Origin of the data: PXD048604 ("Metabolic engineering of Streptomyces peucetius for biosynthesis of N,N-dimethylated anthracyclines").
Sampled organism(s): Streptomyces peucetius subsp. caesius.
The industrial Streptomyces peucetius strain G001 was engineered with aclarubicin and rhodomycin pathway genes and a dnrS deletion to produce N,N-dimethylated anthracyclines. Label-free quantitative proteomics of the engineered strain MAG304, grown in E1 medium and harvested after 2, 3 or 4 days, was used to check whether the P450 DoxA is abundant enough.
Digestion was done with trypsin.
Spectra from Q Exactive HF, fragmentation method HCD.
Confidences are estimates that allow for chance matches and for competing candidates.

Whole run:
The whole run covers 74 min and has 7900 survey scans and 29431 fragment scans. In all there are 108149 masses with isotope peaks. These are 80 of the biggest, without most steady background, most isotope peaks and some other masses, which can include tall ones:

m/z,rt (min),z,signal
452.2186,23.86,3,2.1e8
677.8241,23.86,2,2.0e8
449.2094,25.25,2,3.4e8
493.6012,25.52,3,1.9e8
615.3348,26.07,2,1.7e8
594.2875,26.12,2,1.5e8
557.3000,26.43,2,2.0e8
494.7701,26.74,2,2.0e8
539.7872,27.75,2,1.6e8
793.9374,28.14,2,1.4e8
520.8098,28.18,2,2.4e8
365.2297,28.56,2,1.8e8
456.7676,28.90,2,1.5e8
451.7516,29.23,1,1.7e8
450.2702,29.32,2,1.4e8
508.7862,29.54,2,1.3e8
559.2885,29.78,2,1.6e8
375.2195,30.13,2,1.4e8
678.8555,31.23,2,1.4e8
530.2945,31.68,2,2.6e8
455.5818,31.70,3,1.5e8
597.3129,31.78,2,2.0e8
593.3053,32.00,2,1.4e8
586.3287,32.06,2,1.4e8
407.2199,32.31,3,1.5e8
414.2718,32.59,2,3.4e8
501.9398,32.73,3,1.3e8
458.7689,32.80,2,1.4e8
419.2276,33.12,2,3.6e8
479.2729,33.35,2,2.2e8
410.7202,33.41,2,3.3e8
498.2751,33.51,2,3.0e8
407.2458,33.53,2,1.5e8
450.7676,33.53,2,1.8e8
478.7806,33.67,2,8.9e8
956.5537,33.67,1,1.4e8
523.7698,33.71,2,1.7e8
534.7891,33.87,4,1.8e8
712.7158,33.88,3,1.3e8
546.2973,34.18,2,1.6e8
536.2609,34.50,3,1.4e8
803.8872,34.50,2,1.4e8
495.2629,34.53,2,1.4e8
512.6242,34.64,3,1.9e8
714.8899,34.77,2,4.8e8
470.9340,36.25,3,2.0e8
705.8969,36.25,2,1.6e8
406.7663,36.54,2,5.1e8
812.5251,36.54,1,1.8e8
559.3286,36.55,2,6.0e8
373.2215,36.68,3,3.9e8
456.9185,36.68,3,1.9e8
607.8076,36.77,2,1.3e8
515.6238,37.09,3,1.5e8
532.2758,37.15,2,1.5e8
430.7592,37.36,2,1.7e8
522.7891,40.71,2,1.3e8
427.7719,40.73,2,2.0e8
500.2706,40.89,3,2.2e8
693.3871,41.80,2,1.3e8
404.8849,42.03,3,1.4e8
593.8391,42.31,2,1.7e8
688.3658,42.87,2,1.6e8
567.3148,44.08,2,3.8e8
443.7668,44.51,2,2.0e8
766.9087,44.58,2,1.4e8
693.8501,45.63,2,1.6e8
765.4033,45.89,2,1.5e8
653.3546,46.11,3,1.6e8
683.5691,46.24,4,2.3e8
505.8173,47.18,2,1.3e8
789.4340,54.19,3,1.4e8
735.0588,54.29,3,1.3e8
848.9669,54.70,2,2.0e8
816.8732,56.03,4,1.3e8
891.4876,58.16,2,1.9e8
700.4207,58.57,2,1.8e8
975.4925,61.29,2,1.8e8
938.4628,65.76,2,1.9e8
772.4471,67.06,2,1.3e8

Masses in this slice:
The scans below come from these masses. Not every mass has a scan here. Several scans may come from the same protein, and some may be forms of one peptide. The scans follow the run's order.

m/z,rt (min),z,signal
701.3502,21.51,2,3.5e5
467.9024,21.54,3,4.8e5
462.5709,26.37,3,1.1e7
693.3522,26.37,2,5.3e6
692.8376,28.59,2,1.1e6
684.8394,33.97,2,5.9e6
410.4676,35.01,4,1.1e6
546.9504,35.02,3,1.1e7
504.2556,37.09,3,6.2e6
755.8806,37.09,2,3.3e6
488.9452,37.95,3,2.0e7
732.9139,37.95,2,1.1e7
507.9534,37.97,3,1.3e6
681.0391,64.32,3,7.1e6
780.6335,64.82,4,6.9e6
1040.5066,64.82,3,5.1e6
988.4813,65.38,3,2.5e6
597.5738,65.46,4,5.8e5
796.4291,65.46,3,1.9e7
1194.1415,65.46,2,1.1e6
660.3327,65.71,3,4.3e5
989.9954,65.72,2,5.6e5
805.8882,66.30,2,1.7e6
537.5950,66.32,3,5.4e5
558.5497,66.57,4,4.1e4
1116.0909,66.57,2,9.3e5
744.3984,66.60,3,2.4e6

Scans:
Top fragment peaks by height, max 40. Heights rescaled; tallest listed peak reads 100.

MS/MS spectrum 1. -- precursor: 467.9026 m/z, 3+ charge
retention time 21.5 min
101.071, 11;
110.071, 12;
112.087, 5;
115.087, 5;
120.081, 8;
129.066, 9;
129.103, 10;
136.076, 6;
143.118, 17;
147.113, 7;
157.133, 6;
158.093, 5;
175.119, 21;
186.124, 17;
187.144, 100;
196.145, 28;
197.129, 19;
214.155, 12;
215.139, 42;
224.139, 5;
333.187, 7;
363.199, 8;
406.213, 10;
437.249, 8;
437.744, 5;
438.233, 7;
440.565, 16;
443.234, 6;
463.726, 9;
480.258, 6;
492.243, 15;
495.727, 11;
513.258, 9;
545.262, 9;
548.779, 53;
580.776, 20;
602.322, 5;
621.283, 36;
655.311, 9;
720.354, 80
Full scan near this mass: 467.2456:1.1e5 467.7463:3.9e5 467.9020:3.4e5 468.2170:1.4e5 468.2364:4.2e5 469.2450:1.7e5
Putative peptide: QIAVDRPDM[Oxidation]QGR
ID confidence: 90%
Alternative assignments: none in contention
Marked peaks:
| m/z | ion |
|---|---|
| 548.779 | y10-CH4SO²⁺ |
| 175.119 | y1 |
| 580.776 | y10²⁺ |
| 214.155 | a2 |
| 101.071 | a1 |
| 495.727 | y8²⁺ |
| 545.262 | y9²⁺ |
| 513.258 | y9-CH4SO²⁺ |
| 463.726 | y8-CH4SO²⁺ |
| 655.311 | y6-CH4SO |
| 333.187 | b6-H2O²⁺ |
| 443.234 | y4-CH4SO |
| 224.139 | b2-H2O |
| 158.093 | y1-NH3 |
| 112.087 | R-NH3 immonium |

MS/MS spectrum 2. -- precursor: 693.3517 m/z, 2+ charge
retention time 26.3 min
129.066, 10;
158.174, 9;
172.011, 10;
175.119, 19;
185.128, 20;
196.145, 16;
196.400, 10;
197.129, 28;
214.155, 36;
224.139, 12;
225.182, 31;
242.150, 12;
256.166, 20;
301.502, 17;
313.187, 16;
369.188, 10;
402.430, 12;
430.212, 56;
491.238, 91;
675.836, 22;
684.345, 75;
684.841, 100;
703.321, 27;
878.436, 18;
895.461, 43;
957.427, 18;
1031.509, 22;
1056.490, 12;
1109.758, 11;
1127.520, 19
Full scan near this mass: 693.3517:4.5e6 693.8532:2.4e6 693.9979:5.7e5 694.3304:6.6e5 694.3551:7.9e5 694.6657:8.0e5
Putative peptide: QIAVDRPDMQGR
ID confidence: 99%
Alternative assignments: none in contention
Marked peaks:
| m/z | ion |
|---|---|
| 684.841 | prec-NH3²⁺ |
| 491.238 | y4 |
| 684.345 | prec-H2O²⁺ |
| 430.212 | y7²⁺ |
| 895.461 | b8 |
| 214.155 | a2 |
| 703.321 | y6 |
| 185.128 | internal IA |
| 175.119 | y1 |
| 1127.520 | y10-NH3 |
| 878.436 | b8-NH3 |
| 957.427 | y8-NH3 |
| 313.187 | b3 |
| 1056.490 | y9-NH3 |
| 242.150 | b2 |
| 224.139 | b2-H2O |
| 369.188 | internal DRP |

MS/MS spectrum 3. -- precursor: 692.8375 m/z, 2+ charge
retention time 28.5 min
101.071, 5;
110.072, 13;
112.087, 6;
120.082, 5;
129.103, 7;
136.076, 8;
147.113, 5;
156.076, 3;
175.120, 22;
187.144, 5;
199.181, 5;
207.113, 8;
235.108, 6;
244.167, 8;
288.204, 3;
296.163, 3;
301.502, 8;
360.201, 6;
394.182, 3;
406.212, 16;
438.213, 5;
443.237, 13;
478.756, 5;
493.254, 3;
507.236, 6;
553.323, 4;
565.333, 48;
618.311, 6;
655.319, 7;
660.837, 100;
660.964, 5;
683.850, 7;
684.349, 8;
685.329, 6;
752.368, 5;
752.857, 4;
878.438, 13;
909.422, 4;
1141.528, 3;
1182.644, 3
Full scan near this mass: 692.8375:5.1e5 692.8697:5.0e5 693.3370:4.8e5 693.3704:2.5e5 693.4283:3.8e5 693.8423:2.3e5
Putative peptide: [Gln->pyro-Glu]-QIAVDRPDM[Oxidation]QGR
ID confidence: 90%
Alternative assignments: none in contention
Marked peaks:
| m/z | ion |
|---|---|
| 660.837 | prec-CH4SO²⁺ |
| 175.120 | y1 |
| 406.212 | y7-CH4SO²⁺ |
| 443.237 | y4-CH4SO |
| 878.438 | b8 |
| 207.113 | b2-H2O |
| 655.319 | y6-CH4SO |
| 507.236 | y4 |
| 360.201 | y3 |
| 112.087 | R-NH3 immonium |
| 438.213 | y7²⁺ |
| 101.071 | Q immonium |
| 296.163 | b3 |

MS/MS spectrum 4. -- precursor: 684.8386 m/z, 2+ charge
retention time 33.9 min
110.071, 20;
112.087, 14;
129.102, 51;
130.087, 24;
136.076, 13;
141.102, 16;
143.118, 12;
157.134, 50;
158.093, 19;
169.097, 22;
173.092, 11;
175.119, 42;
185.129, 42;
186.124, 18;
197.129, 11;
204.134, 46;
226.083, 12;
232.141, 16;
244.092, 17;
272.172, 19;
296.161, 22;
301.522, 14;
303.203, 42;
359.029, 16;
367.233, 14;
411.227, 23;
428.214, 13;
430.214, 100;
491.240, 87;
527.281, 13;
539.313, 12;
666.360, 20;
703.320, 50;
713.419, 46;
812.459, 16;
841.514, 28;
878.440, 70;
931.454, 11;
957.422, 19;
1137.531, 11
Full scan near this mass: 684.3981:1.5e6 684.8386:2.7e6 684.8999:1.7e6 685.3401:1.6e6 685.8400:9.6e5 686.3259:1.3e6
Compared with scan 3, the neutral mass is about 16.00 Da lighter. Shared peaks include scan 3's b3, b8 and y1. Moved by the same mass, divided by the ion's charge: that scan's y4 to 491.240, y7²⁺ to 430.214.
Putative peptide: [Gln->pyro-Glu]-QIAVDRPDMQGR
ID confidence: 99%
Alternative assignments: none in contention
Marked peaks:
| m/z | ion |
|---|---|
| 430.214 | y7²⁺ |
| 491.240 | y4 |
| 878.440 | b8 |
| 157.134 | internal IA-CO |
| 703.320 | y6 |
| 185.129 | internal IA |
| 175.119 | y1 |
| 296.161 | b3 |
| 666.360 | b6 |
| 957.422 | y8-NH3 |
| 158.093 | y1-NH3 |
| 232.141 | y2 |
| 112.087 | R-NH3 immonium |
| 197.129 | a2 |
| 1137.531 | b10 |

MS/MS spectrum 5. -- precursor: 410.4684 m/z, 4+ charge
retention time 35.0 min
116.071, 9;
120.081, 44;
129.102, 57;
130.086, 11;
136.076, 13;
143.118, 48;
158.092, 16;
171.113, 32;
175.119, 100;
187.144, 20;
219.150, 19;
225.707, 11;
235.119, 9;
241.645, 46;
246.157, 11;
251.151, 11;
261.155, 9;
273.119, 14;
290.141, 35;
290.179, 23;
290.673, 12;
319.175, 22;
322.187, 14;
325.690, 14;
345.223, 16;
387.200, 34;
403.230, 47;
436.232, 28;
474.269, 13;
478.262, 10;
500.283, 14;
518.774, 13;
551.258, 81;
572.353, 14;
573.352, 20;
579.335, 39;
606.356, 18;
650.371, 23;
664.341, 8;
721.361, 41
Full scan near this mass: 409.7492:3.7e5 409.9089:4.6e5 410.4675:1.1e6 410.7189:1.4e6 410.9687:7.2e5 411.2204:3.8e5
Putative peptide: KLIDNHSLDEAIDR
ID confidence: 90%
Alternative assignments: none in contention
Marked peaks:
| m/z | ion |
|---|---|
| 175.119 | y1 |
| 403.230 | y3 |
| 158.092 | y1-NH3 |
| 273.119 | y2-NH3 |
| 518.774 | b9²⁺ |
| 474.269 | y4 |

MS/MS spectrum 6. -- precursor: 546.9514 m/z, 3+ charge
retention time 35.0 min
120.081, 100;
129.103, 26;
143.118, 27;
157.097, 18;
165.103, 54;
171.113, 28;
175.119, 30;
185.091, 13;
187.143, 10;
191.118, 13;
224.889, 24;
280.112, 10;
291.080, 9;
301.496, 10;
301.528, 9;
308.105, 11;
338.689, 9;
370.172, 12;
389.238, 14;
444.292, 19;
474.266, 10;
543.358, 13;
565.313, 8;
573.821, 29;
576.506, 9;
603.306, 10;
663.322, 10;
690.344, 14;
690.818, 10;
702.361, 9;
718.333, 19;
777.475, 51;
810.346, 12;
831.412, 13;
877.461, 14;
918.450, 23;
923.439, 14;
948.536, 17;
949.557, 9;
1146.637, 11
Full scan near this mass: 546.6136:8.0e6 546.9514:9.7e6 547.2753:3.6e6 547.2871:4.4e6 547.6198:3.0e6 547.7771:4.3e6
Putative peptide: KLIDNHSLDEAIDR
ID confidence: 90%
Alternative assignments: none in contention
Marked peaks:
| m/z | ion |
|---|---|
| 175.119 | y1 |
| 918.450 | y8 |
| 718.333 | y6 |
| 831.412 | y7 |
| 474.266 | y4 |
| 690.818 | y12-NH3²⁺ |
| 603.306 | y5 |
Probably mixed in: FC[Carbamidomethyl]PSPTGNPHVGLVR, 3+, precursor 546.61. Ions: b2 308.105, y4 444.292, y5 543.358, y7 777.475, y9 948.536, y11 1146.637

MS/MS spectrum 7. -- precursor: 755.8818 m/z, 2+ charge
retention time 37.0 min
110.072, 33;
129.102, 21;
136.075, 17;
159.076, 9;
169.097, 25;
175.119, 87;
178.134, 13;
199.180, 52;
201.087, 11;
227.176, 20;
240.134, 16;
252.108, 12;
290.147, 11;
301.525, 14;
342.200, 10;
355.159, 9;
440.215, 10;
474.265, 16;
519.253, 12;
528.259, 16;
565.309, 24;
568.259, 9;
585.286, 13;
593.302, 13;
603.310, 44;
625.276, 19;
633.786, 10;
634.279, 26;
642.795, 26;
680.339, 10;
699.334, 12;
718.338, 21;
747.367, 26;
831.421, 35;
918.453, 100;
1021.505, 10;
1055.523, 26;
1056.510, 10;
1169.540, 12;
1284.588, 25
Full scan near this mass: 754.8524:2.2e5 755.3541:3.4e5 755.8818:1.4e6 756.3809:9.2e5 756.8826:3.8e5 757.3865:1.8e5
Relative to scan 6, the neutral mass is about 128.08 Da lighter. Recurring here: that scan's y1, y4, y5, y6, y7 and y8.
Putative peptide: LIDNHSLDEAIDR
ID confidence: 99%
Alternative assignments: none in contention
Marked peaks:
| m/z | ion |
|---|---|
| 918.453 | y8 |
| 175.119 | y1 |
| 199.180 | a2 |
| 603.310 | y5 |
| 831.421 | y7 |
| 110.072 | H immonium |
| 1055.523 | y9 |
| 747.367 | prec-NH3²⁺ |
| 642.795 | y11²⁺ |
| 634.279 | y11-NH3²⁺ |
| 1284.588 | y11 |
| 565.309 | a5 |
| 718.338 | y6 |
| 227.176 | b2 |
| 474.265 | y4 |
| 528.259 | y9²⁺ |
| 585.286 | y10²⁺ |
| 593.302 | b5 |
| 1169.540 | y10 |
| 699.334 | y12²⁺ |
| 519.253 | b9²⁺ |
| 252.108 | internal NH |
| 201.087 | internal EA |
| 290.147 | y2 |
| 342.200 | b3 |
| 680.339 | b6 |
| 633.786 | y11-H2O²⁺ |

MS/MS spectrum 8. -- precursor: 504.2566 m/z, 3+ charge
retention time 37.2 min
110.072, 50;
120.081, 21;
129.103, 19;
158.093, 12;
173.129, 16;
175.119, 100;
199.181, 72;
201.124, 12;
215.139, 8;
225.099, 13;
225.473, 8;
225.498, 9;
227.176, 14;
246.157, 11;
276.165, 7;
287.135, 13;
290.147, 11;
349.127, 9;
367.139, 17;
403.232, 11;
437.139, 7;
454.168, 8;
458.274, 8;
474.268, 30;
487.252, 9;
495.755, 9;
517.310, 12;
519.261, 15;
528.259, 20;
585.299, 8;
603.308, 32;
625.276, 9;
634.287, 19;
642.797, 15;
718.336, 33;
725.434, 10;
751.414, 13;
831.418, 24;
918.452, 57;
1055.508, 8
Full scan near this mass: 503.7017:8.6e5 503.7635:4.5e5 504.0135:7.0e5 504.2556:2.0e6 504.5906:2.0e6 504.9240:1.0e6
The same neutral mass as scan 7, in a different charge state and at about the same time. The peaks in common include scan 7's y4, y5, y6, y7, y8, y9, y9²⁺ and y11²⁺.
Putative peptide: LIDNHSLDEAIDR
ID confidence: 99%
Alternative assignments: none in contention
Marked peaks:
| m/z | ion |
|---|---|
| 175.119 | y1 |
| 199.181 | a2 |
| 918.452 | y8 |
| 110.072 | H immonium |
| 718.336 | y6 |
| 603.308 | y5 |
| 474.268 | y4 |
| 831.418 | y7 |
| 528.259 | y9²⁺ |
| 634.287 | y11-NH3²⁺ |
| 367.139 | internal DNH |
| 173.129 | internal SL-CO |
| 519.261 | y9-H2O²⁺ |
| 642.797 | y11²⁺ |
| 227.176 | b2 |
| 225.099 | internal HS |
| 201.124 | internal SL |
| 158.093 | y1-NH3 |
| 403.232 | y3 |
| 290.147 | y2 |
| 454.168 | internal DNHS |
| 1055.508 | y9 |
| 585.299 | y5-H2O |

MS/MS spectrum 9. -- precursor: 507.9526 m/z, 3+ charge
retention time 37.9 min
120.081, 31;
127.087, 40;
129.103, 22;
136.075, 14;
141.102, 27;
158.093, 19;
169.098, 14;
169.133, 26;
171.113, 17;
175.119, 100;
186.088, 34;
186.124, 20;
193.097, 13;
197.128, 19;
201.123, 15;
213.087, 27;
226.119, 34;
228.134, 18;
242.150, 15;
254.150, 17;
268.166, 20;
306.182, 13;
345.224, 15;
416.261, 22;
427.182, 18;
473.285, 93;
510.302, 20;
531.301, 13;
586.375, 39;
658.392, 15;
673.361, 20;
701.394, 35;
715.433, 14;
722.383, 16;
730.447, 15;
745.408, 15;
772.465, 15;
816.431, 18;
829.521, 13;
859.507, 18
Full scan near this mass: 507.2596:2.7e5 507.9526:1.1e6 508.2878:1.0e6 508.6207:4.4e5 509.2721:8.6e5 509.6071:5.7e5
Putative peptide: [Carbamidomethyl]-GKPVAPDVDLGAVAR
ID confidence: 55%
Alternative assignments: GK[Carbamidomethyl]PVAPDVDLGAVAR (10%)
The site of the modification is ambiguous.
Marked peaks for the first candidate:
| m/z | ion |
|---|---|
| 175.119 | y1 |
| 473.285 | y5 |
| 701.394 | y7 |
| 226.119 | b2-NH3 |
| 213.087 | internal PD |
| 141.102 | internal AP-CO |
| 169.133 | internal PV-CO |
| 416.261 | y4 |
| 510.302 | b5 |
| 268.166 | internal PVA |
| 158.093 | y1-NH3 |
| 197.128 | internal PV |
| 427.182 | internal PDVD |
| 228.134 | internal GAV |
| 171.113 | internal VA |
| 722.383 | b7 |
| 345.224 | y3 |
| 242.150 | internal LGA |
| 169.098 | internal AP |

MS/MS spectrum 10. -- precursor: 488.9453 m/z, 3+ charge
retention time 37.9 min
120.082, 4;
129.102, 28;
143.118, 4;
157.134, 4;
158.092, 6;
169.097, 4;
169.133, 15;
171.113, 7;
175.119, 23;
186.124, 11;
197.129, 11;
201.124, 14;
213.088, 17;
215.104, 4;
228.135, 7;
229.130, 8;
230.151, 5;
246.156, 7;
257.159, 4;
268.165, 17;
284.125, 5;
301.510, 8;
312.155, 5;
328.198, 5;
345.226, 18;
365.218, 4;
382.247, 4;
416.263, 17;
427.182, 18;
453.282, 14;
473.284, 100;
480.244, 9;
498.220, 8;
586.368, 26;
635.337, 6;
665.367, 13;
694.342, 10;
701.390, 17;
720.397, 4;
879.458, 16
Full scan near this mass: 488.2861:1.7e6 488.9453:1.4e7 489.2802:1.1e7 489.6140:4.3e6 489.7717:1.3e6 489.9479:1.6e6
Putative peptide: GKPVAPDVDLGAVAR
ID confidence: 98%
Alternative assignments: none in contention
Marked peaks:
| m/z | ion |
|---|---|
| 473.284 | y5 |
| 586.368 | y6 |
| 175.119 | y1 |
| 345.226 | y3 |
| 427.182 | internal PDVD |
| 268.165 | internal PVA |
| 416.263 | y4 |
| 701.390 | y7 |
| 213.088 | internal PD |
| 879.458 | b9 |
| 169.133 | internal PV-CO |
| 453.282 | b5 |
| 665.367 | b7 |
| 186.124 | b2 |
| 197.129 | internal PV |
| 480.244 | internal PVAPD |
| 229.130 | y2-NH3 |
| 228.135 | internal GAV |
| 171.113 | internal VA |
| 246.156 | y2 |
| 158.092 | y1-NH3 |
| 284.125 | internal APD |
| 328.198 | y3-NH3 |
| 312.155 | internal PDV |
| 143.118 | internal VA-CO |
| 215.104 | internal DV |
| 365.218 | b4-NH3 |
| 169.097 | b2-NH3 |
| 382.247 | b4 |

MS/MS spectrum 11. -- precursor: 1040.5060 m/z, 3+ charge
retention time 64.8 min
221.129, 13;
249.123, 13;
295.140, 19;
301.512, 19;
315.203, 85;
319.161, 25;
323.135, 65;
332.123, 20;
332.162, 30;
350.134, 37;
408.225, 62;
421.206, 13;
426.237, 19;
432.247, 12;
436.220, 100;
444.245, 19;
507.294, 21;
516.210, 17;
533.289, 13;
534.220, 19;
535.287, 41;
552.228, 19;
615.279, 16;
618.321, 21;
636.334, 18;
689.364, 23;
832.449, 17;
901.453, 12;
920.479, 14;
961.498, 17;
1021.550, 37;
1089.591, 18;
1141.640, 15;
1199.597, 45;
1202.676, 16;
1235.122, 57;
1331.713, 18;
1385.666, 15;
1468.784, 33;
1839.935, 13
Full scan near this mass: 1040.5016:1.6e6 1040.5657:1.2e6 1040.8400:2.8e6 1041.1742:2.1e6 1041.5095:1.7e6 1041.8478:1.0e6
Putative peptide: TTFSDVAGSDEAVEELHEIKEFLQEPAK
ID confidence: 90%
Alternative assignments: none in contention
Marked peaks:
| m/z | ion |
|---|---|
| 315.203 | y3 |
| 408.225 | y7-NH3²⁺ |
| 1235.122 | y22²⁺ |
| 1199.597 | y21²⁺ |
| 350.134 | internal FSD |
| 1468.784 | y12 |
| 332.162 | b3-H2O |
| 332.123 | internal FSD-H2O |
| 426.237 | y4-H2O |
| 552.228 | b5 |
| 534.220 | b5-H2O |
| 444.245 | y4 |
| 1089.591 | y9 |
| 1331.713 | y11 |
| 961.498 | y8 |
| 832.449 | y7 |
| 1202.676 | y10 |
| 1385.666 | y25²⁺ |
| 920.479 | y15²⁺ |
| 221.129 | internal TF-CO |
| 249.123 | internal TF |
| 1839.935 | y15 |

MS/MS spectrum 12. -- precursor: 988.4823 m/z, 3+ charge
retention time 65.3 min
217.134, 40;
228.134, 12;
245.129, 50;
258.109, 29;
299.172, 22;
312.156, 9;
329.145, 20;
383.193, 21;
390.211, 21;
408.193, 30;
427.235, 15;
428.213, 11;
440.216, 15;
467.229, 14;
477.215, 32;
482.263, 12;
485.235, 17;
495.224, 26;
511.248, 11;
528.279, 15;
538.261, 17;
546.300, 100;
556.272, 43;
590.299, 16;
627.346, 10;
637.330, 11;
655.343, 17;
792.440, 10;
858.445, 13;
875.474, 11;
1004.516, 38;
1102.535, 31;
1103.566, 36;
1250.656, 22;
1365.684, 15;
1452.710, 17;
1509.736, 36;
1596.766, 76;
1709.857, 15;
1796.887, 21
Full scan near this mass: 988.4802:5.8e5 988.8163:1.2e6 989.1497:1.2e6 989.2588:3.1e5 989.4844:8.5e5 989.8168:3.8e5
Putative peptide: no peptide assigned

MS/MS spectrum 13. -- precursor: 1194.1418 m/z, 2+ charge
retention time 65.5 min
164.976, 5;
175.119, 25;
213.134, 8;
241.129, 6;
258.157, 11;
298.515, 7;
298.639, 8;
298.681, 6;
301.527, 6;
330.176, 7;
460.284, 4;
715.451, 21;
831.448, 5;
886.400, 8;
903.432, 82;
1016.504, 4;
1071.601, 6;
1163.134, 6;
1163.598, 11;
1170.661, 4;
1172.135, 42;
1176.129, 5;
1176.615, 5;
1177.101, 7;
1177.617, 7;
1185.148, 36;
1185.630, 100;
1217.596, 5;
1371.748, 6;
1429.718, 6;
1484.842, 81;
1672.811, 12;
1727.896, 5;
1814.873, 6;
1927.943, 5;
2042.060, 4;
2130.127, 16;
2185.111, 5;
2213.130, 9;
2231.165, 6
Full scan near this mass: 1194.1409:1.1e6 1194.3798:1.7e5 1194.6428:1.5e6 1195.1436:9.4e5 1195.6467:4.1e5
Putative peptide: RTPGFTGADLSNVLNEAALLTAR
ID confidence: 99%
Alternative assignments: none in contention
Marked peaks:
| m/z | ion |
|---|---|
| 1185.630 | prec-NH3²⁺ |
| 903.432 | b9 |
| 1484.842 | y14 |
| 1185.148 | prec-H2O²⁺ |
| 175.119 | y1 |
| 715.451 | y7 |
| 2130.127 | y21 |
| 1672.811 | b16 |
| 258.157 | b2 |
| 2213.130 | b22 |
| 886.400 | b9-NH3 |
| 330.176 | y3-NH3 |
| 1071.601 | y10 |
| 1814.873 | b18 |
| 241.129 | b2-NH3 |
| 1429.718 | b14 |
| 2231.165 | y22 |
| 1371.748 | y13 |
| 1217.596 | b12 |
| 1727.896 | y17 |
| 1927.943 | b19 |
| 1170.661 | y11 |
| 460.284 | y4 |
| 1016.504 | b10 |

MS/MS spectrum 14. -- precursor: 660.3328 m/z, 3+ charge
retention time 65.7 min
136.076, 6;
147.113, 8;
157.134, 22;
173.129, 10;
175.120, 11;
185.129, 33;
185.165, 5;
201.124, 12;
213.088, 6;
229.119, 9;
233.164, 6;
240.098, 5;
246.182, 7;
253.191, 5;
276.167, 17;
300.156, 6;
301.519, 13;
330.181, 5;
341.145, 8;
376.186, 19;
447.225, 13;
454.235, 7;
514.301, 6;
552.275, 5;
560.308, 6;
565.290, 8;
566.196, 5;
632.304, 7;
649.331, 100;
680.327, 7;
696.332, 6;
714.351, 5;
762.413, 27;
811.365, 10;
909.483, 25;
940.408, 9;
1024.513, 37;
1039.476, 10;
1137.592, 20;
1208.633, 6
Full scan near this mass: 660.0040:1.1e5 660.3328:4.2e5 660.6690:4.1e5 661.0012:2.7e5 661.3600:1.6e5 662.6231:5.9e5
Putative peptide: EQTLNQLLVEMDGFDVK
ID confidence: 99%
Alternative assignments: none in contention
Marked peaks:
| m/z | ion |
|---|---|
| 811.365 | y7 |
| 1039.476 | y9 |
| 940.408 | y8 |
| 341.145 | b3-H2O |
| 147.113 | y1 |
| 454.235 | b4-H2O |
| 246.182 | y2 |
| 680.327 | y6 |
| 696.332 | b6-H2O |
| 240.098 | b2-H2O |
| 714.351 | b6 |

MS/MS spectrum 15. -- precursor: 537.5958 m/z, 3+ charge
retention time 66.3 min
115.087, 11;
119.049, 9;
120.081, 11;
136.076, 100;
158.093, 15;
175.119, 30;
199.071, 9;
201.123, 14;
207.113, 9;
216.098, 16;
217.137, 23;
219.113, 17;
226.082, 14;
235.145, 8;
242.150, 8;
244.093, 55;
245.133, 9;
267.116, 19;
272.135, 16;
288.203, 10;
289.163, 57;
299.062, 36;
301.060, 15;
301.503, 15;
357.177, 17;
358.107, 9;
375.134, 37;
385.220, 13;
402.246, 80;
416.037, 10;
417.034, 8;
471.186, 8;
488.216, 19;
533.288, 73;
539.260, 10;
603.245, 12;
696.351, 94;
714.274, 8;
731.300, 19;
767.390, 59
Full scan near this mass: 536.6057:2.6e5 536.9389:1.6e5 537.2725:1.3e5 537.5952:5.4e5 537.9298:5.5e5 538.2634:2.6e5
Putative peptide: NEMLDQLAYMLGGR
ID confidence: 99%
Alternative assignments: none in contention
Marked peaks:
| m/z | ion |
|---|---|
| 136.076 | Y immonium |
| 696.351 | y6 |
| 402.246 | y4 |
| 533.288 | y5 |
| 767.390 | y7 |
| 289.163 | y3 |
| 244.093 | b2 |
| 375.134 | b3 |
| 175.119 | y1 |
| 217.137 | internal ML-CO |
| 488.216 | b4 |
| 731.300 | b6 |
| 357.177 | internal LDQ |
| 216.098 | a2 |
| 272.135 | y3-NH3 |
| 158.093 | y1-NH3 |
| 226.082 | b2-H2O |
| 385.220 | y4-NH3 |
| 603.245 | b5 |
| 245.133 | internal ML |
| 358.107 | b3-NH3 |
| 714.274 | b6-NH3 |
| 242.150 | internal QL |

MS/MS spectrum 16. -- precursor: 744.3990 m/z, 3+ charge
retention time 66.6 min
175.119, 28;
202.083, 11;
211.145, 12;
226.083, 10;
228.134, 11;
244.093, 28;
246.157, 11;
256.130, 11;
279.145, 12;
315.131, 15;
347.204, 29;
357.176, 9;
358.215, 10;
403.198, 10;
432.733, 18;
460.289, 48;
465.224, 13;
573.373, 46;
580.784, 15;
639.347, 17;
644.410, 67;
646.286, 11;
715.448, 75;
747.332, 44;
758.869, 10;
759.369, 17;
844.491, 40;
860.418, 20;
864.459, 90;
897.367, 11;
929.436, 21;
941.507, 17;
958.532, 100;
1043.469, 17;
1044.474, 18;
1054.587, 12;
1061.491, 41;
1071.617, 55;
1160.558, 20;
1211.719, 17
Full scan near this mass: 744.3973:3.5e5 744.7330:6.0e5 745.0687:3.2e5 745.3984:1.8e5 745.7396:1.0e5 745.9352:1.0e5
Compared with scan 13, the neutral mass is about 156.09 Da lighter. Shared peaks include scan 13's y1, y4, y7 and y10. Moved by the same mass: that scan's b9 to 747.332 (b8 here), b10 to 860.418 (b9 here), b12 to 1061.491 (b11 here).
Putative peptide: TPGFTGADLSNVLNEAALLTAR
ID confidence: 99%
Alternative assignments: none in contention
Marked peaks:
| m/z | ion |
|---|---|
| 958.532 | y9 |
| 715.448 | y7 |
| 644.410 | y6 |
| 1071.617 | y10 |
| 460.289 | y4 |
| 573.373 | y5 |
| 747.332 | b8 |
| 1061.491 | b11 |
| 844.491 | y8 |
| 347.204 | y3 |
| 244.093 | internal NE |
| 175.119 | y1 |
| 929.436 | b10-H2O |
| 1160.558 | b12 |
| 860.418 | b9 |
| 1044.474 | b11-NH3 |
| 941.507 | y9-NH3 |
| 315.131 | internal NEA |
| 1054.587 | y10-NH3 |
| 228.134 | a3 |
| 246.157 | y2 |
| 202.083 | internal SN |
| 256.130 | b3 |
| 403.198 | b4 |
| 226.083 | internal NE-H2O |
| 357.176 | internal LNE |

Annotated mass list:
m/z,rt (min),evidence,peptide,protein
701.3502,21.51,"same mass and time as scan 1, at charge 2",QIAVDRPDM[Oxidation]QGR,ftsH
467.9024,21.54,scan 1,QIAVDRPDM[Oxidation]QGR,ftsH
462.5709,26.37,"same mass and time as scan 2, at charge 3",QIAVDRPDMQGR,ftsH
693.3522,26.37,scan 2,QIAVDRPDMQGR,ftsH
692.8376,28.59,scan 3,[Gln->pyro-Glu]-QIAVDRPDM[Oxidation]QGR,ftsH
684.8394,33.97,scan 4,[Gln->pyro-Glu]-QIAVDRPDMQGR,ftsH
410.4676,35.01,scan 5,KLIDNHSLDEAIDR,ftsH
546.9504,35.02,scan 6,KLIDNHSLDEAIDR,ftsH
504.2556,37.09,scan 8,LIDNHSLDEAIDR,ftsH
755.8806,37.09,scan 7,LIDNHSLDEAIDR,ftsH
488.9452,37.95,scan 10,GKPVAPDVDLGAVAR,ftsH
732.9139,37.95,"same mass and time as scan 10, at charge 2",GKPVAPDVDLGAVAR,ftsH
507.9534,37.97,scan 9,[Carbamidomethyl]-GKPVAPDVDLGAVAR (uncertain),"ftsH, if the peptide is right"
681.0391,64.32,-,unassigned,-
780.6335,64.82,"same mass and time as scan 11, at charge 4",TTFSDVAGSDEAVEELHEIKEFLQEPAK,ftsH
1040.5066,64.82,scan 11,TTFSDVAGSDEAVEELHEIKEFLQEPAK,ftsH
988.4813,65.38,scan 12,unassigned,-
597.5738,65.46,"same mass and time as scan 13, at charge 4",RTPGFTGADLSNVLNEAALLTAR,ftsH
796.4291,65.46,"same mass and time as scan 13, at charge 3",RTPGFTGADLSNVLNEAALLTAR,ftsH
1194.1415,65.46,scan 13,RTPGFTGADLSNVLNEAALLTAR,ftsH
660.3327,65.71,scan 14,EQTLNQLLVEMDGFDVK,ftsH
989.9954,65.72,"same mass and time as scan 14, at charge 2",EQTLNQLLVEMDGFDVK,ftsH
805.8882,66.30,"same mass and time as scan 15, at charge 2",NEMLDQLAYMLGGR,ftsH
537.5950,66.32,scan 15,NEMLDQLAYMLGGR,ftsH
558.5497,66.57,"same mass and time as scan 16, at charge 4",TPGFTGADLSNVLNEAALLTAR,ftsH
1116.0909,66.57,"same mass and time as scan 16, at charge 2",TPGFTGADLSNVLNEAALLTAR,ftsH
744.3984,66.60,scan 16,TPGFTGADLSNVLNEAALLTAR,ftsH

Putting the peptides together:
- Scans 1, 2, 3, 4, 5, 6, 7, 8, 10, 11, 13, 14, 15 and 16: 9 peptides of ATP-dependent zinc metalloprotease FtsH (ftsH, A0ABY6I9C2). These scans cover residues 168-195, 291-307, 335-346, 356-393, 397-410 and 479-492 of its 677 residues. Scan 9 may belong here too.